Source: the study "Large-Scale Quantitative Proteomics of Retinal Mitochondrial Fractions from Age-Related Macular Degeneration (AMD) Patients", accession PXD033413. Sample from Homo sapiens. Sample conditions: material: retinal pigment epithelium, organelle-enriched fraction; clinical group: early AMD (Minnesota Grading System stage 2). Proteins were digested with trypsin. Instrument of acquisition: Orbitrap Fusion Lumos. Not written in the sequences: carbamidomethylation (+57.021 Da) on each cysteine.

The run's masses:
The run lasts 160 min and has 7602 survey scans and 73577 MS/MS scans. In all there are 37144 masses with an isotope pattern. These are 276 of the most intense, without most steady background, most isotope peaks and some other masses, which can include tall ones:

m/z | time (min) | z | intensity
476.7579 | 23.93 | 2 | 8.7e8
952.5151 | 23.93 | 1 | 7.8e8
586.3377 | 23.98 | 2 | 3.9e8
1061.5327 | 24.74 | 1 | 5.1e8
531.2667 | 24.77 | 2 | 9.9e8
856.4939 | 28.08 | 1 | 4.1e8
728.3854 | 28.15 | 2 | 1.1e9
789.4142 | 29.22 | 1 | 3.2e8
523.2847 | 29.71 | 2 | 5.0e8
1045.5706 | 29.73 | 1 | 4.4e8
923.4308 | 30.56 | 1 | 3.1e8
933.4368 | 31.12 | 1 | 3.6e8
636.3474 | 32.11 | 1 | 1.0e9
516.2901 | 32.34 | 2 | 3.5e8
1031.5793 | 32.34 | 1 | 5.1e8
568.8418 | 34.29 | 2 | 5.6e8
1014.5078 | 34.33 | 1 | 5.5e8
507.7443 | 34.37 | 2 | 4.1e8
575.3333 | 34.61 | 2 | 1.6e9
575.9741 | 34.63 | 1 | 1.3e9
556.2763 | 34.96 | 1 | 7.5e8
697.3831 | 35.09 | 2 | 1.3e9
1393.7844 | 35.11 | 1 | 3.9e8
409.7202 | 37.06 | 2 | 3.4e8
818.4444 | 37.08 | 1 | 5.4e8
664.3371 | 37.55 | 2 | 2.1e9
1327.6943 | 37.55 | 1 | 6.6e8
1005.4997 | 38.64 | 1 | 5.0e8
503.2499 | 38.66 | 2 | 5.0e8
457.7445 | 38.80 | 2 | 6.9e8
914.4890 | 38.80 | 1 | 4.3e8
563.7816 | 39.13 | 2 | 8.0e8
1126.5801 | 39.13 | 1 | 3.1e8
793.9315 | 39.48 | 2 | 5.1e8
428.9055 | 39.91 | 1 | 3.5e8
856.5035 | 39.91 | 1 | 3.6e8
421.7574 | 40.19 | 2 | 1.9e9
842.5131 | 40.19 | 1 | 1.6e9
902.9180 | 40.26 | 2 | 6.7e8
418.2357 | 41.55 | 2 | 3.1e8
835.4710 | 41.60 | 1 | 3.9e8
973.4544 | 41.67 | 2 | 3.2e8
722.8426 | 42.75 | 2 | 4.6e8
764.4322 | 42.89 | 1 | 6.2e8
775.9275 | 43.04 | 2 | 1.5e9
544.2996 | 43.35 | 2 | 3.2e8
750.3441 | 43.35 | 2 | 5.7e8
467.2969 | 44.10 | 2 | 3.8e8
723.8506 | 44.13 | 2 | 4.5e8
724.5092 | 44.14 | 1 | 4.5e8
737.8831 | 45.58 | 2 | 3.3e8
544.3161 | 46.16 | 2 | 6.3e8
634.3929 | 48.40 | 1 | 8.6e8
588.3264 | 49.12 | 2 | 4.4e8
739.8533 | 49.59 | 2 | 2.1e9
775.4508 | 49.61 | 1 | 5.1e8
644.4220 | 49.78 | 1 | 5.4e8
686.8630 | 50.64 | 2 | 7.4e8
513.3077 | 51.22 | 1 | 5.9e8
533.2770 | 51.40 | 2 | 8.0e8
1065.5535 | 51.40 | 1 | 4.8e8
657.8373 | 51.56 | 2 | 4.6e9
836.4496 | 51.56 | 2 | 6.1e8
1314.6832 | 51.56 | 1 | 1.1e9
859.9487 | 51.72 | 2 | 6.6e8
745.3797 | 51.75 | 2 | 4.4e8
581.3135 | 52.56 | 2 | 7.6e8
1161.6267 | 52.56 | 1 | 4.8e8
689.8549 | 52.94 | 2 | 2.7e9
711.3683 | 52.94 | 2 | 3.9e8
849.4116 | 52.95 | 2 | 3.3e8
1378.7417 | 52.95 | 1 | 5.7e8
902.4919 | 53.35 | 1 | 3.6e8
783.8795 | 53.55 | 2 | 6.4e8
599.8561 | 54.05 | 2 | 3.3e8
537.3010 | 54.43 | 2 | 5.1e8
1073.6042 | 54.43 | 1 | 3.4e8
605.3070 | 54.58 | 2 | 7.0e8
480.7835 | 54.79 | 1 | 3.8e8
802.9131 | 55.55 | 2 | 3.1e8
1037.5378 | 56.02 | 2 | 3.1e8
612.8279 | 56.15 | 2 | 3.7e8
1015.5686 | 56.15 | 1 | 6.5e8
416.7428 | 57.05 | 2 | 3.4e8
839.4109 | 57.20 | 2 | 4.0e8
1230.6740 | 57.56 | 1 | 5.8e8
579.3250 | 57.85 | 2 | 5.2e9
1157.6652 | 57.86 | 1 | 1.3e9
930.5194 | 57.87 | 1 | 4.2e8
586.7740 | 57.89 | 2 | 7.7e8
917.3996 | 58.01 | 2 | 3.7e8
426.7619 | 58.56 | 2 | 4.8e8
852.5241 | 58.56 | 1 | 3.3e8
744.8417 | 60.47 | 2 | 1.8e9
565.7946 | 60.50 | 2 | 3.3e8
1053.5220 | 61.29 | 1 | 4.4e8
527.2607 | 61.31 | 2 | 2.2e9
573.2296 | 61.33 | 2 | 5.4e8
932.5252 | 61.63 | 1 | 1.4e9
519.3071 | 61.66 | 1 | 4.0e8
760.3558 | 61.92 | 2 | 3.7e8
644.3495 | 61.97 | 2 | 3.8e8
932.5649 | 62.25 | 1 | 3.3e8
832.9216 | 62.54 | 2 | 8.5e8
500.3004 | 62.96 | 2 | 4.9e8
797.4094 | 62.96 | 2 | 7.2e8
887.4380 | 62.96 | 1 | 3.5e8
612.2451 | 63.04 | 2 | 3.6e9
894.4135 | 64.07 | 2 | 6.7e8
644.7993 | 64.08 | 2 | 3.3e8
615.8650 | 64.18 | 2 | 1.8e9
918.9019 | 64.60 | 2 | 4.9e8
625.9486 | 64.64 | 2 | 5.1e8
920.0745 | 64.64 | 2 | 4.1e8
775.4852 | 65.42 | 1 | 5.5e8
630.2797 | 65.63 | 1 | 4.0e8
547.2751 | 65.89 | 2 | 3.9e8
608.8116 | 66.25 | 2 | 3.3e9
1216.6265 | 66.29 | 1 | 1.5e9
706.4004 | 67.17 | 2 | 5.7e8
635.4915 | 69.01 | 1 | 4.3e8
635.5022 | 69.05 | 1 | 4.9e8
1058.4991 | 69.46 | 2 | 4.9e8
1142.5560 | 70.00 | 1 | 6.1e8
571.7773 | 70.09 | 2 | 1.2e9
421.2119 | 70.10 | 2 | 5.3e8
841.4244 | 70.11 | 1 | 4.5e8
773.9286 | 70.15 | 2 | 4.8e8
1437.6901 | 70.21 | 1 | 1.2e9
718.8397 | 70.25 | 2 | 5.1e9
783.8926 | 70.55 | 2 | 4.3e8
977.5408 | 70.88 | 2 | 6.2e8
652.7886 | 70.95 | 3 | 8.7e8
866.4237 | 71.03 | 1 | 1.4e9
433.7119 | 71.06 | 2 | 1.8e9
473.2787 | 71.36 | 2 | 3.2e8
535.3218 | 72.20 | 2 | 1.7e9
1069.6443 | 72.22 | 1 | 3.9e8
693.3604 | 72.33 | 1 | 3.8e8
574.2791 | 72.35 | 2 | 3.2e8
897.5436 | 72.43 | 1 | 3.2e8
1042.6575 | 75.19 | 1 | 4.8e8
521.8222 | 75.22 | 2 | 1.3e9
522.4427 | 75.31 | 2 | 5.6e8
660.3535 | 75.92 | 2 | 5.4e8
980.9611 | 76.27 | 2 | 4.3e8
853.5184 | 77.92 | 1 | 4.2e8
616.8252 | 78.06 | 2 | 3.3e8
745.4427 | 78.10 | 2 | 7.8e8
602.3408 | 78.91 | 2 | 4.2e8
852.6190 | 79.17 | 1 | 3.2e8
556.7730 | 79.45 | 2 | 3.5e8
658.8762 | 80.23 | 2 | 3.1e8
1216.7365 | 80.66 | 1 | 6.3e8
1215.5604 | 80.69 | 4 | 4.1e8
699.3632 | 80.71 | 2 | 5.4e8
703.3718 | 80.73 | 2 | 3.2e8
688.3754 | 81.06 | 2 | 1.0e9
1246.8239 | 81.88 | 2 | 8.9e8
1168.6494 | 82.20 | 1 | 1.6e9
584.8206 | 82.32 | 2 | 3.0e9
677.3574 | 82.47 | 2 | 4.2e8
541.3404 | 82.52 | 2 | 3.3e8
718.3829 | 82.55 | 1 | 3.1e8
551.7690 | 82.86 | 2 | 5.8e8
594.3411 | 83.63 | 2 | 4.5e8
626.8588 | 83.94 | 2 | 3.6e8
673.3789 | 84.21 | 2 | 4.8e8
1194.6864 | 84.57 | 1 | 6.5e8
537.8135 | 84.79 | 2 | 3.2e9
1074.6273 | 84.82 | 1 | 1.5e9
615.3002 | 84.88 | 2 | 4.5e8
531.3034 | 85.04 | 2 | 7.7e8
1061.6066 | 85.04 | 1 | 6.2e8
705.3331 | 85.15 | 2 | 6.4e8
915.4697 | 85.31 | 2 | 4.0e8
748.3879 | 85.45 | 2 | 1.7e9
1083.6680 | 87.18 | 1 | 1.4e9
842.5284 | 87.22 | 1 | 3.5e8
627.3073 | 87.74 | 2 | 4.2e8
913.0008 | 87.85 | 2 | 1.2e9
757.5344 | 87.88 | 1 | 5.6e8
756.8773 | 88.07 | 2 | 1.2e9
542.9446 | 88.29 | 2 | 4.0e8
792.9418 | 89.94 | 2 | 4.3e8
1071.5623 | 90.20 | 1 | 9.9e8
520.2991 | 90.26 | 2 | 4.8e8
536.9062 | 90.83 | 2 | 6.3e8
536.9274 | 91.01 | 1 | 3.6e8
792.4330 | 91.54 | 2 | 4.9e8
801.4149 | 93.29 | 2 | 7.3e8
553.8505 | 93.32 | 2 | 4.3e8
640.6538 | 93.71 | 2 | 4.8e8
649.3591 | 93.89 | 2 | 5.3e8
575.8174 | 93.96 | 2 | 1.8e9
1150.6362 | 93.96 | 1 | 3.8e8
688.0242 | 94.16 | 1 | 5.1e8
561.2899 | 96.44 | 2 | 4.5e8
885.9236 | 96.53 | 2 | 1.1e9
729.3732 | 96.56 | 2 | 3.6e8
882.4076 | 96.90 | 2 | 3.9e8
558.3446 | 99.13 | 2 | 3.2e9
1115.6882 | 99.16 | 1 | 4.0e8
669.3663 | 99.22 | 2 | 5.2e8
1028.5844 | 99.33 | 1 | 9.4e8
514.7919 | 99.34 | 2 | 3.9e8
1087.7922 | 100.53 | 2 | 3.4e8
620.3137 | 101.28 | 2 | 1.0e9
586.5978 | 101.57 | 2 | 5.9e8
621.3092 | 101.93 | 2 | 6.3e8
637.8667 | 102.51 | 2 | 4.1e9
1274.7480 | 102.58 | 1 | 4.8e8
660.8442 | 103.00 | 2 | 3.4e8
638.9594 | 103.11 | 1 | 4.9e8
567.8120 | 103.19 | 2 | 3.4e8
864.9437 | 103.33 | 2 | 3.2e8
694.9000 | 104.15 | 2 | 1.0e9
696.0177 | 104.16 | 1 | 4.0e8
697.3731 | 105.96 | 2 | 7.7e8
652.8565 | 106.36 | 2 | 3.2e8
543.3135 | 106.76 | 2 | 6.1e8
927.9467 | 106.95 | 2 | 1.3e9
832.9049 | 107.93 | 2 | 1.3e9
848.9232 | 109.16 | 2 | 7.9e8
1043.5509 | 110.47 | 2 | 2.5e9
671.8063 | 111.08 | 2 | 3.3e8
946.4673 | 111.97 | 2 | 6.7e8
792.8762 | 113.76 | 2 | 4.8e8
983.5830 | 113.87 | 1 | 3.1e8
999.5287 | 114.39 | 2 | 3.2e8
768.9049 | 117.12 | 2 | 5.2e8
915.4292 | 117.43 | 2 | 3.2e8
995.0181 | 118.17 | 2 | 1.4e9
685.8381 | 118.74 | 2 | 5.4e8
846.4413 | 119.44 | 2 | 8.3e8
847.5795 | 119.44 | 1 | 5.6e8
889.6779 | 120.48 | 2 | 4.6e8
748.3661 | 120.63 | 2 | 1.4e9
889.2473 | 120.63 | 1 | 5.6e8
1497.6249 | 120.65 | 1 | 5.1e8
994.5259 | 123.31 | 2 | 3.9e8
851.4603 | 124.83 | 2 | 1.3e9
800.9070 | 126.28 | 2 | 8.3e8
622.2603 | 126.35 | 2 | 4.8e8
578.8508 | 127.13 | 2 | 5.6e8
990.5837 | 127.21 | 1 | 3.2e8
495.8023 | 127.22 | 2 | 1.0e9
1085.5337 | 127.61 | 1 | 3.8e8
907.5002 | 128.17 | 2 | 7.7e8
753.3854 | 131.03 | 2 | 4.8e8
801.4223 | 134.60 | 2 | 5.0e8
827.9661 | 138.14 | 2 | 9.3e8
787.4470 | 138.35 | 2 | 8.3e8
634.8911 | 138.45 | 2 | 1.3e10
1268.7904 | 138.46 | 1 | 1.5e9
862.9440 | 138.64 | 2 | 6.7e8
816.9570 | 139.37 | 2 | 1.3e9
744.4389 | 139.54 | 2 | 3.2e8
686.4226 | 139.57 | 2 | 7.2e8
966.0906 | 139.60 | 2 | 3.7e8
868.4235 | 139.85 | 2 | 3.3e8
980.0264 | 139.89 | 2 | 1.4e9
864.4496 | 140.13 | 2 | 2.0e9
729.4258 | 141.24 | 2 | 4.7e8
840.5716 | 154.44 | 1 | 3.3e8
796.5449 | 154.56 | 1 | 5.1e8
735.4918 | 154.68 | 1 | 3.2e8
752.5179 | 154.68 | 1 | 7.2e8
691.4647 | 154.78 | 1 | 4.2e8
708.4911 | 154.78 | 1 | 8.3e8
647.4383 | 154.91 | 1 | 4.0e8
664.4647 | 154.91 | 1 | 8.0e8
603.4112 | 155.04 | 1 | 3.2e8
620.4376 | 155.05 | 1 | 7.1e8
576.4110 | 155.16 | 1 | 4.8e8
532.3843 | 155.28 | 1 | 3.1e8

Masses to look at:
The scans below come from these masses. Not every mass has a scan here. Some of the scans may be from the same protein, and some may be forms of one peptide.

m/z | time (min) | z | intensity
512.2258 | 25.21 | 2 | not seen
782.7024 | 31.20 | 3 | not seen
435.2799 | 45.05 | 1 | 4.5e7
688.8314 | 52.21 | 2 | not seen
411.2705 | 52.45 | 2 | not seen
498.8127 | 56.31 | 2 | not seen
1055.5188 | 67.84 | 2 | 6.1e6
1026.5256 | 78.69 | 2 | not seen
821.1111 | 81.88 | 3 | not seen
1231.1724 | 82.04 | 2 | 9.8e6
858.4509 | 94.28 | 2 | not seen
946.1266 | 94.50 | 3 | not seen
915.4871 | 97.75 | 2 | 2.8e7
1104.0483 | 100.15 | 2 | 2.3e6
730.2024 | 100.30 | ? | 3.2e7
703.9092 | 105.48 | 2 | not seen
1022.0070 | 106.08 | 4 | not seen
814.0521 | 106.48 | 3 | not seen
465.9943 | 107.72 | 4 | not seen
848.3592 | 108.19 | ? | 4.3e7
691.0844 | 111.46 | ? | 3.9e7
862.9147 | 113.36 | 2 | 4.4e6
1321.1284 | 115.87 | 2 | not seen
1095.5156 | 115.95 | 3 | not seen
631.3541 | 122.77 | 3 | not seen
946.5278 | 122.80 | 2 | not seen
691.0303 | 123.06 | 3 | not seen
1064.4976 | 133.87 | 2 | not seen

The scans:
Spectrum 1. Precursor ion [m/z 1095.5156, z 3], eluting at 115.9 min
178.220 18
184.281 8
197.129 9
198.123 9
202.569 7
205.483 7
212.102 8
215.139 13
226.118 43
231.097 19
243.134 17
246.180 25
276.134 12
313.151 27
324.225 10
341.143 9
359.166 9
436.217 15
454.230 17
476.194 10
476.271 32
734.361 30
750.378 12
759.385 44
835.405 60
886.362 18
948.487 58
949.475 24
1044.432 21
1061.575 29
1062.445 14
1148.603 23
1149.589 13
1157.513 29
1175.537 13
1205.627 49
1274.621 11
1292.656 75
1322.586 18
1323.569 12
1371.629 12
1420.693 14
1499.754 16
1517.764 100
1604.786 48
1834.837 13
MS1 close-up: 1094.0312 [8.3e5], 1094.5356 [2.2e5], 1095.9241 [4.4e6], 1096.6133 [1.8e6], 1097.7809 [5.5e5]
Potential peptides:
#1 ELAGTMDGEGTLFQTESPQSGSILTEETEVK: confident, 99%
Matched peaks:
mz,ion
198.123,int. PQ-CO
215.139,a2
226.118,int. PQ
231.097,int. TE
243.134,b2
246.180,y2
276.134,int. FQ
313.151,int. SPQ
359.166,y6-NH3(2+)
454.230,b5-H2O
476.271,y4
734.361,y6
750.378,y14-H2O(2+)
759.385,y14(2+)
835.405,y7
886.362,b9-H2O
948.487,y8
1044.432,b11-H2O
1061.575,y9
1062.445,b11
1148.603,y10
1157.513,b12-H2O
1175.537,b12
1205.627,y11
1292.656,y12
1322.586,b13
1499.754,y14-H2O
1517.764,y14
1604.786,y15

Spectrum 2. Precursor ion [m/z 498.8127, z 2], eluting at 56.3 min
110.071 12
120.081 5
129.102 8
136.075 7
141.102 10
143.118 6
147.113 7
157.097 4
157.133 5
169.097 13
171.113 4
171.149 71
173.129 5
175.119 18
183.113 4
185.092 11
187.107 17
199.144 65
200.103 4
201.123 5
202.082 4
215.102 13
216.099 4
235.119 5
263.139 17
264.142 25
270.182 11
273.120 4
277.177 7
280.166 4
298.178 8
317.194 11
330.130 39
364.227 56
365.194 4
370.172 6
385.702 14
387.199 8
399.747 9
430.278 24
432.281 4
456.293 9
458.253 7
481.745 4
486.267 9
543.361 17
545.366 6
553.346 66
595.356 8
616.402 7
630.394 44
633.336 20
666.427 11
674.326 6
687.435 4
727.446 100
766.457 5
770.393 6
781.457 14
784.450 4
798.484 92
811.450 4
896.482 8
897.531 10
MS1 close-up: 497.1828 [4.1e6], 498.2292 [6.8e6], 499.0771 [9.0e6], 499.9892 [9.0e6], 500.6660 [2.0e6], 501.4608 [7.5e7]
Potential peptides:
#1 VVAPSIIAAR: confident, 99%
Matched peaks:
mz,ion
141.102,int. AP-CO
143.118,int. VA-CO
157.097,int. PS-CO
169.097,int. AP
171.113,int. VA
171.149,a2
173.129,int. SI-CO
175.119,y1
183.113,int. SI-H2O
185.092,int. PS
199.144,b2
201.123,int. SI
270.182,b3
280.166,int. PSI-H2O
298.178,int. PSI
317.194,y3
364.227,y7(2+)
399.747,y8(2+)
430.278,y4
543.361,y5
630.394,y6
727.446,y7
781.457,y8-NH3
798.484,y8
Apparently also in the isolation window: VDDLPPALR/2 at m/z 498.28, with b2 215.102, b3 330.130, y4 456.293, y5 553.346, y6 666.427, y8 896.482

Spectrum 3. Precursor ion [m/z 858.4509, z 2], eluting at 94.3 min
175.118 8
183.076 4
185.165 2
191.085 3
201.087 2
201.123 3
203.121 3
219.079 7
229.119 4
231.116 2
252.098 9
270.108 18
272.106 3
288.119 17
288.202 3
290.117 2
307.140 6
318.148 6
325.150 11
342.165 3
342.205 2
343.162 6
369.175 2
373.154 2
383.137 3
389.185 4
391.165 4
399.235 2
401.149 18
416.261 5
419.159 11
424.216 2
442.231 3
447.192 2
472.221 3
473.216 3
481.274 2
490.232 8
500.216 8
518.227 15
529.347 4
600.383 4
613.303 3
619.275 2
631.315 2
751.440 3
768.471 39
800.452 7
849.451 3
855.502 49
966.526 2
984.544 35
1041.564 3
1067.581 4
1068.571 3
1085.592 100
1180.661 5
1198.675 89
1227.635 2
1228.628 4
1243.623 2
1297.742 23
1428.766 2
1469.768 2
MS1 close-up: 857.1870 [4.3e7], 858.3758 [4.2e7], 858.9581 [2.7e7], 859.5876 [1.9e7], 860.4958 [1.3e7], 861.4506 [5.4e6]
Potential peptides:
#1 EASMVITESPAALQLR: confident, 99%
Matched peaks:
mz,ion
175.118,y1
183.076,b2-H2O
191.085,int. SM-CO
201.087,b2
203.121,int. MV-CO
219.079,int. SM
231.116,int. MV
270.108,b3-H2O
272.106,int. ASM-H2O
288.119,b3
288.202,y2
290.117,int. ASM
318.148,int. SMV
389.185,int. ASMV
391.165,a4
399.235,y3-NH3
401.149,b4-H2O
416.261,y3
419.159,b4
481.274,int. PAALQ
490.232,a5
500.216,b5-H2O
518.227,b5
529.347,y4
600.383,y5
613.303,b6-H2O
631.315,b6
751.440,y7-NH3
768.471,y7
849.451,p-H2O(2+)
855.502,y8
966.526,y9-H2O
984.544,y9
1067.581,y10-H2O
1068.571,y10-NH3
1085.592,y10
1180.661,y11-H2O
1198.675,y11
1297.742,y12

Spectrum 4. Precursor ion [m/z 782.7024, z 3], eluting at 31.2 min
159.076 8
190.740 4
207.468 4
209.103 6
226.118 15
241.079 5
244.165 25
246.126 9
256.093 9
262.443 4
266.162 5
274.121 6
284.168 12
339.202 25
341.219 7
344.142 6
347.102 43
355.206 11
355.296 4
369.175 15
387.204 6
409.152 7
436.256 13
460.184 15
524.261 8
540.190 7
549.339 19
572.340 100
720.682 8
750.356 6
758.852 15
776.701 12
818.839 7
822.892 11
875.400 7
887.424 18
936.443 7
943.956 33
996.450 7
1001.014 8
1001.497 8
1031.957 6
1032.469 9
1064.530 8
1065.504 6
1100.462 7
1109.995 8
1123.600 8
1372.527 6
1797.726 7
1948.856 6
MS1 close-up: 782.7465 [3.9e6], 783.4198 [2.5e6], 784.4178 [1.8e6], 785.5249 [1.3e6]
Potential peptides:
#1 DACIIEKGEEHCGHLIEAHK: confident, 99%
Matched peaks:
mz,ion
159.076,a2
284.168,y2
347.102,b3
355.206,y3
387.204,int. CII
460.184,b4
524.261,y9-NH3(2+)
720.682,y18(3+)
758.852,y13(2+)
776.701,p-H2O(3+)
818.839,b14(2+)
822.892,y14(2+)
875.400,b15(2+)
887.424,b8
943.956,y16(2+)
996.450,b17(2+)
1031.957,b18(2+)
1064.530,y9

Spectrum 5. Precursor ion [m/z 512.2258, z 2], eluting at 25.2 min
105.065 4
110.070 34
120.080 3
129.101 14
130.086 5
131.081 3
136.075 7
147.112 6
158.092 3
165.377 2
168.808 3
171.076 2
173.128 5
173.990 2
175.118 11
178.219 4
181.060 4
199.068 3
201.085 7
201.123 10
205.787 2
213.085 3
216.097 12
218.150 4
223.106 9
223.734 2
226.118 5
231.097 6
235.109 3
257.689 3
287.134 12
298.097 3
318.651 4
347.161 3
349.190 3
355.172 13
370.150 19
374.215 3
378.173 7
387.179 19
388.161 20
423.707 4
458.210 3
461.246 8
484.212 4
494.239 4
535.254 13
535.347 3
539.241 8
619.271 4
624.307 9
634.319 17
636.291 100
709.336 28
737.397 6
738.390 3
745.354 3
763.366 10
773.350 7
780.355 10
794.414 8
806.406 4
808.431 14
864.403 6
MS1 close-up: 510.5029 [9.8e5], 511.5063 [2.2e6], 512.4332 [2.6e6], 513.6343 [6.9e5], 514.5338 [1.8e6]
Potential peptides:
#1 SYHPGCFR: probable, 95%
Matched peaks:
mz,ion
110.070,Imm-H
120.080,Imm-F
136.075,Imm-Y
158.092,y1-NH3
175.118,y1
223.106,a2
318.651,y5(2+)
370.150,b3-H2O
387.179,y6(2+)
388.161,b3
539.241,y4
619.271,y5-NH3
636.291,y5
773.350,y6

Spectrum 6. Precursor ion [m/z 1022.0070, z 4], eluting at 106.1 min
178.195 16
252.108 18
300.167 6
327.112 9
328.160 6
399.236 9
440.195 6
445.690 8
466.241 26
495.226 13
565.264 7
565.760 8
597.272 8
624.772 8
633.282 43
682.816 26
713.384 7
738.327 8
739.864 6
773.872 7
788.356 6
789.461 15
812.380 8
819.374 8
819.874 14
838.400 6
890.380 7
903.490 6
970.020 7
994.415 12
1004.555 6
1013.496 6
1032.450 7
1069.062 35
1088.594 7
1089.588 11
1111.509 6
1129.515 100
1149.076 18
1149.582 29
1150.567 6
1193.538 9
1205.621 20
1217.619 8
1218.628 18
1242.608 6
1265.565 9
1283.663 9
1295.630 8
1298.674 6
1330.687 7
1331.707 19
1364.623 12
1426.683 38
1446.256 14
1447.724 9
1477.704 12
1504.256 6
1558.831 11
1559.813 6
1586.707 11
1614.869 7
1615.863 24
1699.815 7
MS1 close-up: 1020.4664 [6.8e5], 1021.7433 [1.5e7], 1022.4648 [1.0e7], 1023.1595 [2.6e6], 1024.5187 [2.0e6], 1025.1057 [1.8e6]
Potential peptides: unknown

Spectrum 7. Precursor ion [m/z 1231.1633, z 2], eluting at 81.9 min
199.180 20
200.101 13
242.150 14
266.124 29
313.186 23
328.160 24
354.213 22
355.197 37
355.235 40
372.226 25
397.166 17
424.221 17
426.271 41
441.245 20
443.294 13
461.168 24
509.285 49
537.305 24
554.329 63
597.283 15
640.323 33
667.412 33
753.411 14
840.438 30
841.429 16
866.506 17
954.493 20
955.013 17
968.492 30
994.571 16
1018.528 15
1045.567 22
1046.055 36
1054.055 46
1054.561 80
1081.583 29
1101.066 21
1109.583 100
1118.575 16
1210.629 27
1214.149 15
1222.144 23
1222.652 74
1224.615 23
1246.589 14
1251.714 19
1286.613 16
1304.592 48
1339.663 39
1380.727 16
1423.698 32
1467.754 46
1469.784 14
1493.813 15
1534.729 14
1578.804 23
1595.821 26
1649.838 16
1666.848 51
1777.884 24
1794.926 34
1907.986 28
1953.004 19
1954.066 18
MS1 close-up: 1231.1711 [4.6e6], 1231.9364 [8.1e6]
Potential peptides:
#1 LLQAQLQAQKEELQSLMHQPK: confident, 99%
Matched peaks:
mz,ion
199.180,a2
200.101,int. QA
242.150,int. LQ
266.124,int. HQ
313.186,int. LQA
328.160,int. QAQ
354.213,y3-H2O
355.197,y3-NH3
355.235,b3
372.226,y3
397.166,int. MHQ
426.271,b4
441.245,int. LQAQ
509.285,y4
537.305,b5-NH3
554.329,b5
640.323,y5
667.412,b6
753.411,y6
840.438,y7
866.506,b8
954.493,y16(2+)
968.492,y8
994.571,b9
1018.528,y17(2+)
1045.567,b18(2+)
1054.055,y18(2+)
1054.561,y18(2+) M+1
1081.583,y9
1101.066,b19-NH3(2+)
1109.583,b19(2+)
1210.629,y10
1222.144,p-H2O(2+)
1222.652,p-NH3(2+)
1251.714,b11
1339.663,y11
1380.727,b12
1467.754,y12
1493.813,b13
1578.804,y13-NH3
1595.821,y13
1649.838,y14-NH3
1666.848,y14
1777.884,y15-NH3
1794.926,y15
1907.986,y16

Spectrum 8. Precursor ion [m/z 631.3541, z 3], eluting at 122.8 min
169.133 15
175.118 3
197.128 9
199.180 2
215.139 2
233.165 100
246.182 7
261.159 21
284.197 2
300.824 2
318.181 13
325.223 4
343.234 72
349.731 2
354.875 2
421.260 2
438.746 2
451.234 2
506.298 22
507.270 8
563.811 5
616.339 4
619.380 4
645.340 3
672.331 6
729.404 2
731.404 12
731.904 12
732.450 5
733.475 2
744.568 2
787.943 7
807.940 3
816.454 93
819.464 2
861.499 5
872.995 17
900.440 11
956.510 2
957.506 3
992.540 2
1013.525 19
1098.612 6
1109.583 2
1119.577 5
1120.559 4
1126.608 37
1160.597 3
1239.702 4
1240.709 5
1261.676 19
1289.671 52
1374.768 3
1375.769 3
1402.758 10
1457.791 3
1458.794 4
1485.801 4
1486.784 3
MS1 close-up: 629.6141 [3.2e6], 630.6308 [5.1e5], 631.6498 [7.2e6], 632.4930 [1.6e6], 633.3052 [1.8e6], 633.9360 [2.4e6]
Potential peptides:
#1 FLGLTERDVELLYPVK: confident, 99%
Matched peaks:
mz,ion
169.133,int. PV-CO
197.128,int. PV
215.139,int. LT
233.165,a2
246.182,y2
261.159,b2
284.197,int. LGL
318.181,b3
325.223,y3-H2O
343.234,y3
506.298,y4
507.270,b9-H2O(2+)
619.380,y5
731.404,y12(2+)
731.904,y12(2+) M+1
787.943,y13(2+)
807.940,y14-NH3(2+)
816.454,y14(2+)
872.995,y15(2+)
1160.597,b10

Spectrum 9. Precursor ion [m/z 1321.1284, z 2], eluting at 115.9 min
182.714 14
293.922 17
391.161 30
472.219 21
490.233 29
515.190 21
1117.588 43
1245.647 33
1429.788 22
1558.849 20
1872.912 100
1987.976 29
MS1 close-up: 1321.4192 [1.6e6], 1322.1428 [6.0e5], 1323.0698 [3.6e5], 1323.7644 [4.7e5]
Potential peptides:
#1 SAYSVFNPGCEAIQGTLTAEQLER: possible, 60%
Matched peaks:
mz,ion
391.161,b4-H2O
490.233,b5-H2O
515.190,int. PGCEA
1117.588,y10
1245.647,y11
1429.788,y13
1872.912,y17

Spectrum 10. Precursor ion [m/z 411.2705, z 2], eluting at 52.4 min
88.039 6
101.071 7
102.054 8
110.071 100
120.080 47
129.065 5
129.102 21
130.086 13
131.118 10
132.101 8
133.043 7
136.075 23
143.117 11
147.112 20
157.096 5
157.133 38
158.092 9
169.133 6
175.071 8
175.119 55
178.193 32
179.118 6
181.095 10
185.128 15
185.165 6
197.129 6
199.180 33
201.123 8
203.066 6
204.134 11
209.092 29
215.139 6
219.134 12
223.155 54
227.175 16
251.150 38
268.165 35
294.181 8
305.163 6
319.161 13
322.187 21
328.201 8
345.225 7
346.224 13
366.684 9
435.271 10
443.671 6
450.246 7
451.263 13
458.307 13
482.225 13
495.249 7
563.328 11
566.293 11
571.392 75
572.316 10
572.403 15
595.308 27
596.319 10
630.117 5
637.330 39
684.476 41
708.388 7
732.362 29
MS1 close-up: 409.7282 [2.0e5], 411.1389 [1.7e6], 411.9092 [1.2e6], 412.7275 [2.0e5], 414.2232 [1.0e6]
Potential peptides:
#1 HLLLLGR: confident, 98%
Matched peaks:
mz,ion
110.071,Imm-H
158.092,y1-NH3
175.119,y1
223.155,a2
251.150,b2
328.201,y3-NH3
345.225,y3
346.224,b3-H2O
458.307,y4
571.392,y5
684.476,y6

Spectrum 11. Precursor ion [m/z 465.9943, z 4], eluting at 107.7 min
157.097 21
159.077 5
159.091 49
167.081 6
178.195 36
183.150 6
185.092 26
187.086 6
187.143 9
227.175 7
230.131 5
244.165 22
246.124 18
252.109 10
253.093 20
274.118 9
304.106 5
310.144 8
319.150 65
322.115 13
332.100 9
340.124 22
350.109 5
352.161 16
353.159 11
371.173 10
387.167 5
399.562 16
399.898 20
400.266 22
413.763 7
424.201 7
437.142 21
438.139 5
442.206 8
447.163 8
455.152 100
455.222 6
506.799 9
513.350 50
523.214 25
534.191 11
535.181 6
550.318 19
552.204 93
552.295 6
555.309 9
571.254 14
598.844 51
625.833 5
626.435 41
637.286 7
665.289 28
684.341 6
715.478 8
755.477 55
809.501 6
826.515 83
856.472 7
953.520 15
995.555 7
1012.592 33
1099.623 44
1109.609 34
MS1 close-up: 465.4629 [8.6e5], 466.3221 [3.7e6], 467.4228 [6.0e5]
Potential peptides:
#1 DSHDPLPSWAELLRPK: confident, 98%
Matched peaks:
mz,ion
157.097,int. PS-CO
159.091,Imm-W
167.081,int. PS-H2O
185.092,int. PS
227.175,int. LL
244.165,y2
246.124,int. SW-CO
253.093,int. HD
274.118,int. SW
322.115,b3-H2O
340.124,b3
353.159,int. PSW-H2O
371.173,int. PSW
387.167,int. WAE
399.562,y10(3+)
399.898,y10(3+) M+1
400.266,y3
413.763,y7(2+)
437.142,b4-H2O
442.206,int. PSWA
455.152,b4
506.799,y8(2+)
513.350,y4
534.191,b5-H2O
550.318,y9(2+)
552.204,b5
571.254,int. PSWAE
598.844,y10(2+)
626.435,y5
665.289,b6
755.477,y6
826.515,y7
1012.592,y8
1099.623,y9

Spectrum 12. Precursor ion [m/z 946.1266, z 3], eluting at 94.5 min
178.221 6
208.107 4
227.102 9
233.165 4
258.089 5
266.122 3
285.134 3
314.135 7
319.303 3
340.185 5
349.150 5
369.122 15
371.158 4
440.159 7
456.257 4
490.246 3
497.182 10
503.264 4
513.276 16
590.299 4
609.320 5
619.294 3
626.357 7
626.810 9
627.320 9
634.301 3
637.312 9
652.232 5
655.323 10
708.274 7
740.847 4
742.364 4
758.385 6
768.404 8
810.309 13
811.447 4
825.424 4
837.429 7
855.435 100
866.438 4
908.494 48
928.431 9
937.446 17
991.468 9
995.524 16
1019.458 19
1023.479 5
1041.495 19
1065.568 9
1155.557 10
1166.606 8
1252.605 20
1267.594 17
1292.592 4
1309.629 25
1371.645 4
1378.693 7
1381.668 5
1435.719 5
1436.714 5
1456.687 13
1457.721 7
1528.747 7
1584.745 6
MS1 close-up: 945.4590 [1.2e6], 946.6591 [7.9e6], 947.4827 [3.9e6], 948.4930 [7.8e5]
Potential peptides:
#1 IFEQHLGSEPEIFGPCSPGQLGPSPR: confident, 99%
Matched peaks:
mz,ion
227.102,int. EP
233.165,a2
258.089,int. PC
266.122,int. QH
314.135,int. SEP
340.185,int. PEI
371.158,int. GSEP
456.257,y4
513.276,y5
626.357,y6
626.810,y12(2+)
627.320,a5
634.301,b11(2+)
637.312,b5-H2O
655.323,b5
768.404,b6
811.447,y8
825.424,b7
908.494,y9
995.524,y10
1023.479,b9-H2O
1041.495,b9
1155.557,y11
1252.605,y12
1267.594,b11
1292.592,y13-NH3
1309.629,y13
1456.687,y14
1584.745,b14

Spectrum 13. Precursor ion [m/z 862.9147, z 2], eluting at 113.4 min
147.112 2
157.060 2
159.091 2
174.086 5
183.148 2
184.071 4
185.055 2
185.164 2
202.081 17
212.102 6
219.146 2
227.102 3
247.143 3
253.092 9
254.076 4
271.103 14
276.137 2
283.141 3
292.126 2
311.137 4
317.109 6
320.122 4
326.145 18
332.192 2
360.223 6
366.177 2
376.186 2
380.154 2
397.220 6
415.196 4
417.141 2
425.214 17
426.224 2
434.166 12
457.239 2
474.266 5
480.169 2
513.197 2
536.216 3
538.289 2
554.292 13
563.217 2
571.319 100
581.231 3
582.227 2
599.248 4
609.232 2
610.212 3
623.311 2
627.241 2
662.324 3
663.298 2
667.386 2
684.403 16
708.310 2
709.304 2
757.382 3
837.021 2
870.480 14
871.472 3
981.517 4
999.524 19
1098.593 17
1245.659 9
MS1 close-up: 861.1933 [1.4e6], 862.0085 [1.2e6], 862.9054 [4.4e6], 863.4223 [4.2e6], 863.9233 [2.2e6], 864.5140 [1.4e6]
Potential peptides:
#1 NSS(fo)YFVEWIPNNVK: probable, 85%
Matched peaks:
mz,ion
147.112,y1
159.091,Imm-W
174.086,a2
184.071,b2-H2O
185.055,b2-NH3
202.081,b2
212.102,int. PN
247.143,int. FV
283.141,int. YF-CO
311.137,int. YF
317.109,b3
326.145,int. PNN
360.223,y3
376.186,int. FVE
397.220,int. WIP
415.196,int. VEW
425.214,int. PNNV
457.239,y4-NH3
474.266,y4
480.169,b4
513.197,int. SS(fo)YF
554.292,y5-NH3
571.319,y5
599.248,a5
609.232,b5-H2O
610.212,b5-NH3
627.241,b5
684.403,y6
870.480,y7
981.517,y8-H2O
999.524,y8
1098.593,y9
1245.659,y10

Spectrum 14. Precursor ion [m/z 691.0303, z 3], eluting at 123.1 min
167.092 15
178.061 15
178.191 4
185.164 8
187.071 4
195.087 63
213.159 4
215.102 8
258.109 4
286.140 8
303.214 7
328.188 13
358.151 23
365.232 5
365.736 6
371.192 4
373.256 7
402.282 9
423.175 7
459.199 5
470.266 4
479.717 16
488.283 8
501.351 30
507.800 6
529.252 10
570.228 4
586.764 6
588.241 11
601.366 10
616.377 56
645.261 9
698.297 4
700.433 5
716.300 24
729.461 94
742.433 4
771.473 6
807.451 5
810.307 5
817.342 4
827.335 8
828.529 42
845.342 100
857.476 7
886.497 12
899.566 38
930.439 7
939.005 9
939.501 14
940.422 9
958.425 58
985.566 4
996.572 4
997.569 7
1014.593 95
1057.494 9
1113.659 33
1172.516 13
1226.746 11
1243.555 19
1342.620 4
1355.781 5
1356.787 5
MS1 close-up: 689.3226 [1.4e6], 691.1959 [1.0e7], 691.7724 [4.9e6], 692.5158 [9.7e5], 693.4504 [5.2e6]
Potential peptides:
#1 GHYTEGAELVDAVLDVVRK: confident, 99%
Matched peaks:
mz,ion
167.092,a2
185.164,int. LV-CO
187.071,int. EG
195.087,b2
213.159,int. LV
215.102,int. VD
258.109,int. EGA
286.140,int. VDA
303.214,y2
328.188,int. LVD
358.151,b3
365.232,y6(2+)
371.192,int. GAEL
402.282,y3
423.175,b8(2+)
459.199,b4
479.717,b9(2+)
501.351,y4
507.800,y9(2+)
529.252,b10(2+)
570.228,b5-H2O
586.764,b11(2+)
588.241,b5
616.377,y5
645.261,b6
716.300,b7
729.461,y6
742.433,y14(2+)
817.342,a8
827.335,b8-H2O
828.529,y7
845.342,b8
857.476,y16(2+)
899.566,y8
939.005,y17(2+)
939.501,y17(2+) M+1
940.422,b9-H2O
958.425,b9
997.569,y9-NH3
1014.593,y9
1057.494,b10
1113.659,y10
1172.516,b11
1226.746,y11
1243.555,b12
1342.620,b13
1355.781,y12
1356.787,y12 M+1

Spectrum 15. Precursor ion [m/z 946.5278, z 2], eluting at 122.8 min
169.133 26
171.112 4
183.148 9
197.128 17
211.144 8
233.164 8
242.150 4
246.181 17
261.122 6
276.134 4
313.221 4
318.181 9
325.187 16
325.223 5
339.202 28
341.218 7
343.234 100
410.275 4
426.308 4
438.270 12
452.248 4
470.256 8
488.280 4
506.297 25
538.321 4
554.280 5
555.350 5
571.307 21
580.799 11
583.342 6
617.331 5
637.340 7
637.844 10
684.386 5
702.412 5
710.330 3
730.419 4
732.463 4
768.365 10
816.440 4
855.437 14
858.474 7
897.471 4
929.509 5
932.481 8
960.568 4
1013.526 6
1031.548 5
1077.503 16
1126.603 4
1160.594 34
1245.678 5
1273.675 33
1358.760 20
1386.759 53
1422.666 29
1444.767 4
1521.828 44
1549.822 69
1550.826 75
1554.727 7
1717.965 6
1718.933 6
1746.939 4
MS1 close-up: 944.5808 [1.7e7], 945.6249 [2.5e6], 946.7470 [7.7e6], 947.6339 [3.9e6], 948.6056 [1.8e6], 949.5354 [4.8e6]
The same neutral mass as scan 8, at another charge and at about the same time. Recurring here: scan 8's b3, b10, y2, y3 and y4.
Potential peptides:
#1 FLGLTERDVELLYPVK: confident, 99%
Matched peaks:
mz,ion
169.133,int. PV-CO
171.112,int. LG
197.128,int. PV
233.164,a2
246.181,y2
261.122,int. YP
318.181,b3
325.223,y3-H2O
343.234,y3
506.297,y4
580.799,b10(2+)
637.340,b11(2+)
637.844,b11(2+) M+1
732.463,y6
932.481,b8
960.568,y8
1031.548,b9
1160.594,b10
1245.678,a11
1273.675,b11
1358.760,a12
1386.759,b12
1444.767,y12-NH3
1521.828,a13
1549.822,b13
1550.826,b13 M+1

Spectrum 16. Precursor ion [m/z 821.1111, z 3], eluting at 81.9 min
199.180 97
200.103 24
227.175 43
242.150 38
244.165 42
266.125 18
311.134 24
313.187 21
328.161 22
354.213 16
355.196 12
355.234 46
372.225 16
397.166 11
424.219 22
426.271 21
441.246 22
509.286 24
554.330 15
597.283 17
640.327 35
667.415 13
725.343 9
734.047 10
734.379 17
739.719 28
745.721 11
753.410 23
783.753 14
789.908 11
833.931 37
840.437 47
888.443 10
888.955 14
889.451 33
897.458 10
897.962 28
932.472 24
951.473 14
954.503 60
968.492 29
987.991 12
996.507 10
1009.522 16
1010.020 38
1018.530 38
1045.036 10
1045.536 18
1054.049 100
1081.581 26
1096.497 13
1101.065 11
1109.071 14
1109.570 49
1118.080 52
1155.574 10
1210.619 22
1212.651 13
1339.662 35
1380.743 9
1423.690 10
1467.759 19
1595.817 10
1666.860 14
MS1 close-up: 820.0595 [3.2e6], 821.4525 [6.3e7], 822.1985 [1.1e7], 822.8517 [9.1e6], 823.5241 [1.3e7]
Same neutral mass as scan 7, at another charge and at about the same time. Recurring here: that scan's y10, y11, y12, y13, y14, y16(2+), y17(2+) and y18(2+).
Potential peptides:
#1 LLQAQLQAQKEELQSLMHQPK: confident, 99%
Matched peaks:
mz,ion
199.180,a2
200.103,int. QA
227.175,b2
242.150,int. LQ
244.165,y2
266.125,int. HQ
313.187,int. LQA
328.161,int. QAQ
354.213,y3-H2O
355.196,y3-NH3
355.234,b3
372.225,y3
397.166,int. MHQ
426.271,b4
441.246,int. LQAQ
509.286,y4
554.330,b5
640.327,y5
667.415,b6
734.379,y12(2+)
745.721,y19(3+)
753.410,y6
789.908,y13-NH3(2+)
833.931,y14(2+)
840.437,y7
888.955,y15-H2O(2+)
889.451,y15-NH3(2+)
897.962,y15(2+)
951.473,y8-NH3
954.503,y16(2+)
968.492,y8
1009.522,y17-H2O(2+)
1010.020,y17-NH3(2+)
1018.530,y17(2+)
1045.036,y18-H2O(2+)
1045.536,y18-H2O(2+) M+1
1054.049,y18(2+)
1081.581,y9
1101.065,b19-NH3(2+)
1109.071,y19-H2O(2+)
1109.570,b19(2+)
1118.080,y19(2+)
1210.619,y10
1339.662,y11
1380.743,b12
1467.759,y12
1595.817,y13
1666.860,y14

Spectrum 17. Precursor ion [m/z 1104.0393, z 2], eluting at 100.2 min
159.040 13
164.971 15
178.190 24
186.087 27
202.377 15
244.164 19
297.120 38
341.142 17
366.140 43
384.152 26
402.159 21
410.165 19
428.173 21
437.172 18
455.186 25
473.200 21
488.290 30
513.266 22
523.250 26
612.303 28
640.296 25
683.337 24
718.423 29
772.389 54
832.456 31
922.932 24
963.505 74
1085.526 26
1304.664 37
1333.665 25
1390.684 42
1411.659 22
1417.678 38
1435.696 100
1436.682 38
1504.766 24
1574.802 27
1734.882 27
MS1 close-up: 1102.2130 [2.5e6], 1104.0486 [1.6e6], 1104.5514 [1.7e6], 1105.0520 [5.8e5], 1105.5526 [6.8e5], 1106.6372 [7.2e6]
Potential peptides:
#1 EGQSAPLLSAHVNMPGSEGLAAA: probable, 90%
Matched peaks:
mz,ion
186.087,int. GQ
297.120,b3-H2O
384.152,b4-H2O
402.159,b4
455.186,b5-H2O
473.200,b5
513.266,y6-H2O
683.337,b7
772.389,y9
922.932,b19-H2O(2+)
1304.664,b13
1411.659,y15
1417.678,b14-H2O
1435.696,b14
1734.882,y18

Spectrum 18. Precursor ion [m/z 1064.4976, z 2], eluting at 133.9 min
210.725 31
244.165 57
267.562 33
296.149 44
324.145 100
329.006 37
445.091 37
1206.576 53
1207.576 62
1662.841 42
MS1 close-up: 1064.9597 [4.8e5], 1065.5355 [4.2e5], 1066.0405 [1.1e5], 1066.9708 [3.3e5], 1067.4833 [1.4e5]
Potential peptides:
#1 HWLDSPWPGFFNVDGEPK: possible, 60%
Matched peaks:
mz,ion
244.165,y2
296.149,a2
324.145,b2
1206.576,y11
1207.576,y11 M+1

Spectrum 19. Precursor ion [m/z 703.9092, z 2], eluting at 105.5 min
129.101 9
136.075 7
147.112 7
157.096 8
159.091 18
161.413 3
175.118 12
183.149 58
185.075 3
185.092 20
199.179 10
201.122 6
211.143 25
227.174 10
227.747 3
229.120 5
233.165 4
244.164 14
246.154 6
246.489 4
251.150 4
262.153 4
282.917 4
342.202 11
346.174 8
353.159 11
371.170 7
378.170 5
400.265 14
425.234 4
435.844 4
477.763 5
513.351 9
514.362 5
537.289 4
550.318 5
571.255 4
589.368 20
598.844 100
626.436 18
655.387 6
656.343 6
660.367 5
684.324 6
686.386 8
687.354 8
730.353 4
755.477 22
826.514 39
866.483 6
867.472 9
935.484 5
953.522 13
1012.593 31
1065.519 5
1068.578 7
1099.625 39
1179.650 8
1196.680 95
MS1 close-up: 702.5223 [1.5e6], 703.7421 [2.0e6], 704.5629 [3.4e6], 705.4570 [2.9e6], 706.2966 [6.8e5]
Relative to scan 11, this peptide measures about 454.14 Da lighter. Shared peaks include that scan's y4, y5, y6, y7, y8, y9, y9(2+) and y10(2+). Shifted by that mass: scan 11's b6 to 211.143 (b2 here).
Potential peptides:
#1 PLPSWAELLRPK: confident, 99%
Matched peaks:
mz,ion
129.101,y1-H2O
147.112,y1
157.096,int. PS-CO
159.091,Imm-W
183.149,a2
185.092,int. PS
199.179,int. LL-CO
211.143,b2
227.174,int. LL
244.164,y2
353.159,int. PSW-H2O
371.170,int. PSW
400.265,y3
513.351,y4
550.318,y9(2+)
598.844,y10(2+)
626.436,y5
655.387,y11(2+)
755.477,y6
826.514,y7
1012.593,y8
1099.625,y9
1179.650,y10-NH3
1196.680,y10

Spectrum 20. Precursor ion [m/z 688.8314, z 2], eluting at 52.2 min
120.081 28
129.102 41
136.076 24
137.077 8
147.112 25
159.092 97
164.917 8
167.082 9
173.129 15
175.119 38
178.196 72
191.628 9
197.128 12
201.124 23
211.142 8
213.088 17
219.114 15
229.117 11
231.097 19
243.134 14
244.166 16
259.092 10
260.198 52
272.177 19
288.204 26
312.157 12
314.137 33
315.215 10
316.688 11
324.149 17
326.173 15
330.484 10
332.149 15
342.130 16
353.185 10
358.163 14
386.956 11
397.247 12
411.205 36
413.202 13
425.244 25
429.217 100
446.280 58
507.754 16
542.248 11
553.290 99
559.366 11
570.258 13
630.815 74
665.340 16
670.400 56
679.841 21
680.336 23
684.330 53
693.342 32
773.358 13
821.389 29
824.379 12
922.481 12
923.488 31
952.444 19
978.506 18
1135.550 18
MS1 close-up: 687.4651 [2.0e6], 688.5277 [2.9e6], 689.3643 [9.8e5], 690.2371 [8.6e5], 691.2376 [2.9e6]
Potential peptides:
#1 (pyro)-QLTVMHMPGHSR: confident, 98%
Matched peaks:
mz,ion
175.119,y1
197.128,a2
326.173,b3
397.247,a4
411.205,y7(2+)
425.244,b4
553.290,y5
679.841,p-H2O(2+)
680.336,p-H2O(2+) M+1
684.330,y6
693.342,b6
821.389,y7
824.379,b7
952.444,y8

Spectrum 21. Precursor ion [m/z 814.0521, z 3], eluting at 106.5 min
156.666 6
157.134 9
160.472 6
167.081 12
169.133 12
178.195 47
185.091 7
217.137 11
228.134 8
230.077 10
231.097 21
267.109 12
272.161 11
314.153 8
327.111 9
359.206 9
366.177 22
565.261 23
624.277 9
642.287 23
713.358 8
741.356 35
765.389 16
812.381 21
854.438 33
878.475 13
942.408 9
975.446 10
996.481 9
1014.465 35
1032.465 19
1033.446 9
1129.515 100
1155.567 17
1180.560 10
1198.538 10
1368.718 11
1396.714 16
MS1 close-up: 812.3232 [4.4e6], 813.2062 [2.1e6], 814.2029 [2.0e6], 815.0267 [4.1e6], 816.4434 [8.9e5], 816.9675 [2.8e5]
Potential peptides:
#1 EHVFEVICPSIPGYGFSEASSK: confident, 99%
Matched peaks:
mz,ion
167.081,int. PS-H2O
185.091,int. PS
267.109,b2
366.177,b3
565.261,y11(2+)
624.277,b5-H2O
642.287,b5
713.358,a6
741.356,b6
812.381,y8
854.438,b7
975.446,y9
1014.465,b8
1032.465,y10
1129.515,y11

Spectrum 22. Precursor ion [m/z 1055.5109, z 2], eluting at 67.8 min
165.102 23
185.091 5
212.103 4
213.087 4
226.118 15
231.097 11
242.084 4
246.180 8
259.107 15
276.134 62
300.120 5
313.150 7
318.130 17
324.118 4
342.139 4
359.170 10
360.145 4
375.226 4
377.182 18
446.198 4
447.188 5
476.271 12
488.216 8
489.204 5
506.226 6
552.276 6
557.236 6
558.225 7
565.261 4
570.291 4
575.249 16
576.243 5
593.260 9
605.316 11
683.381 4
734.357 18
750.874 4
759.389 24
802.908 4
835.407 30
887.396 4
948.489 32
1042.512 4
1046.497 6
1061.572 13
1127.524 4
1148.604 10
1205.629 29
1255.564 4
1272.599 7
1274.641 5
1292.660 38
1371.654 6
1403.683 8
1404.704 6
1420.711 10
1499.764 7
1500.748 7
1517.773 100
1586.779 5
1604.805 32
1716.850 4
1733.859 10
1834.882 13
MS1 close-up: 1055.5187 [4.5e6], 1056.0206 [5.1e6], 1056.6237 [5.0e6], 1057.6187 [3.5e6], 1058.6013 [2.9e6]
Compared with scan 1, the neutral mass is about 1174.52 Da lighter. The peaks in common include scan 1's y8, y9, y10, y11, y12, y14, y14(2+) and y15.
Potential peptides:
#1 FQTESPQSGSILTEETEVK: confident, 99%
Matched peaks:
mz,ion
185.091,int. SP
213.087,int. TE-H2O
226.118,int. PQ
231.097,int. TE
246.180,y2
259.107,b2-NH3
276.134,b2
300.120,int. TES-H2O
313.150,int. SPQ
318.130,int. TES
359.170,b3-H2O
375.226,y3
377.182,b3
476.271,y4
488.216,b4-H2O
489.204,b4-NH3
506.226,b4
565.261,a5
570.291,int. PQSGSI
575.249,b5-H2O
593.260,b5
605.316,y5
734.357,y6
750.874,y14-NH3(2+)
759.389,y14(2+)
802.908,y15(2+)
835.407,y7
887.396,b8-H2O
948.489,y8
1046.497,p-H2O(2+)
1061.572,y9
1148.604,y10
1205.629,y11
1274.641,y12-H2O
1292.660,y12
1403.683,y13-NH3
1420.711,y13
1499.764,y14-H2O
1500.748,y14-NH3
1517.773,y14
1586.779,y15-H2O
1604.805,y15
1733.859,y16
1834.882,y17

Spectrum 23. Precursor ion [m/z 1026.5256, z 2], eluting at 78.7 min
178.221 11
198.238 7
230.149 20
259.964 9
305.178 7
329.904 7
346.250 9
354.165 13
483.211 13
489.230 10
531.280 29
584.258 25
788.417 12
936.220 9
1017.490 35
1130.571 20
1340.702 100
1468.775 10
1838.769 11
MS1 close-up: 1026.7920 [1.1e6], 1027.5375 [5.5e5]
Potential peptides:
#1 (pyro)-QIEETKPLLGGDVSAPEGTK: probable, 90%
Matched peaks:
mz,ion
230.149,y2-H2O
305.178,y3
354.165,b3
483.211,b4
531.280,y5
584.258,b5
788.417,y8
1017.490,y11
1130.571,y12
1340.702,y14

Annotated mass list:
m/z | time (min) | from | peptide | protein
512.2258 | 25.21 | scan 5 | SYHPGCFR | LIMD1 (or a close relative)
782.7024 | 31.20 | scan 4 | DACIIEKGEEHCGHLIEAHK | COX17
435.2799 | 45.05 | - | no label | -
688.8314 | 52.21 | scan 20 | (pyro)-QLTVMHMPGHSR | MBLAC2
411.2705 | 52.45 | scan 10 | HLLLLGR | SZT2
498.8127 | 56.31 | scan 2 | VVAPSIIAAR | CNEP1R1
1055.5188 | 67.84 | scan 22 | FQTESPQSGSILTEETEVK | PBXIP1
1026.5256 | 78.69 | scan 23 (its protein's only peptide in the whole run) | (pyro)-QIEETKPLLGGDVSAPEGTK | CMIP (rests on one peptide)
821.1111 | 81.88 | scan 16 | LLQAQLQAQKEELQSLMHQPK | PBXIP1
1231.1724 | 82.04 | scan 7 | LLQAQLQAQKEELQSLMHQPK | PBXIP1
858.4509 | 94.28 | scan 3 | EASMVITESPAALQLR | STOM
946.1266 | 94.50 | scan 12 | IFEQHLGSEPEIFGPCSPGQLGPSPR | SZT2
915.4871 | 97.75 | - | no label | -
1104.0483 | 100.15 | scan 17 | EGQSAPLLSAHVNMPGSEGLAAA | BBS1
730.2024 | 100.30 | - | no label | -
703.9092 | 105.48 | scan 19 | PLPSWAELLRPK | PBXIP1
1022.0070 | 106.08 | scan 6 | no label | -
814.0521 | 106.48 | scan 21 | EHVFEVICPSIPGYGFSEASSK | EPHX1
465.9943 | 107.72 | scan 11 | DSHDPLPSWAELLRPK | PBXIP1
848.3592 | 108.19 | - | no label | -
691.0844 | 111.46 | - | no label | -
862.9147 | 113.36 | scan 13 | NSS(fo)YFVEWIPNNVK | TUBB4A (or a close relative)
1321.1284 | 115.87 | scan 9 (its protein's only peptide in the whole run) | SAYSVFNPGCEAIQGTLTAEQLER (uncertain) | SAYSD1, if the peptide is right (rests on one peptide)
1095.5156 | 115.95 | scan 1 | ELAGTMDGEGTLFQTESPQSGSILTEETEVK | PBXIP1
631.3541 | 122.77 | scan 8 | FLGLTERDVELLYPVK | EPHX1
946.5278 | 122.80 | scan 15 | FLGLTERDVELLYPVK | EPHX1
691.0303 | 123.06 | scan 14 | GHYTEGAELVDAVLDVVRK | TUBB4A (or a close relative)
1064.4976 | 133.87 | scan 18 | HWLDSPWPGFFNVDGEPK (uncertain) | OGDHL, if the peptide is right

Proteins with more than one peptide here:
- Scans 1, 7, 11, 16, 19 and 22: 5 peptides of Pre-B-cell leukemia transcription factor-interacting protein 1 (PBXIP1, Q96AQ6). These scans cover residues 51-81, 284-304 and 566-581 of its 731 residues.
- Scans 8, 15 and 21: 2 peptides of Epoxide hydrolase 1 (EPHX1, P07099). These scans cover residues 175-196 and 271-286 of its 455 residues.
- Scans 10 and 12: 2 peptides of KICSTOR complex protein SZT2 (SZT2, Q5T011). These scans cover residues 2576-2601 and 2607-2613 of its 3432 residues.
- Scans 13 and 14: 2 peptides of Tubulin beta-4A chain (TUBB4A, P04350). These scans cover residues 104-122 and 337-350 of its 444 residues. Each could also come from a close relative.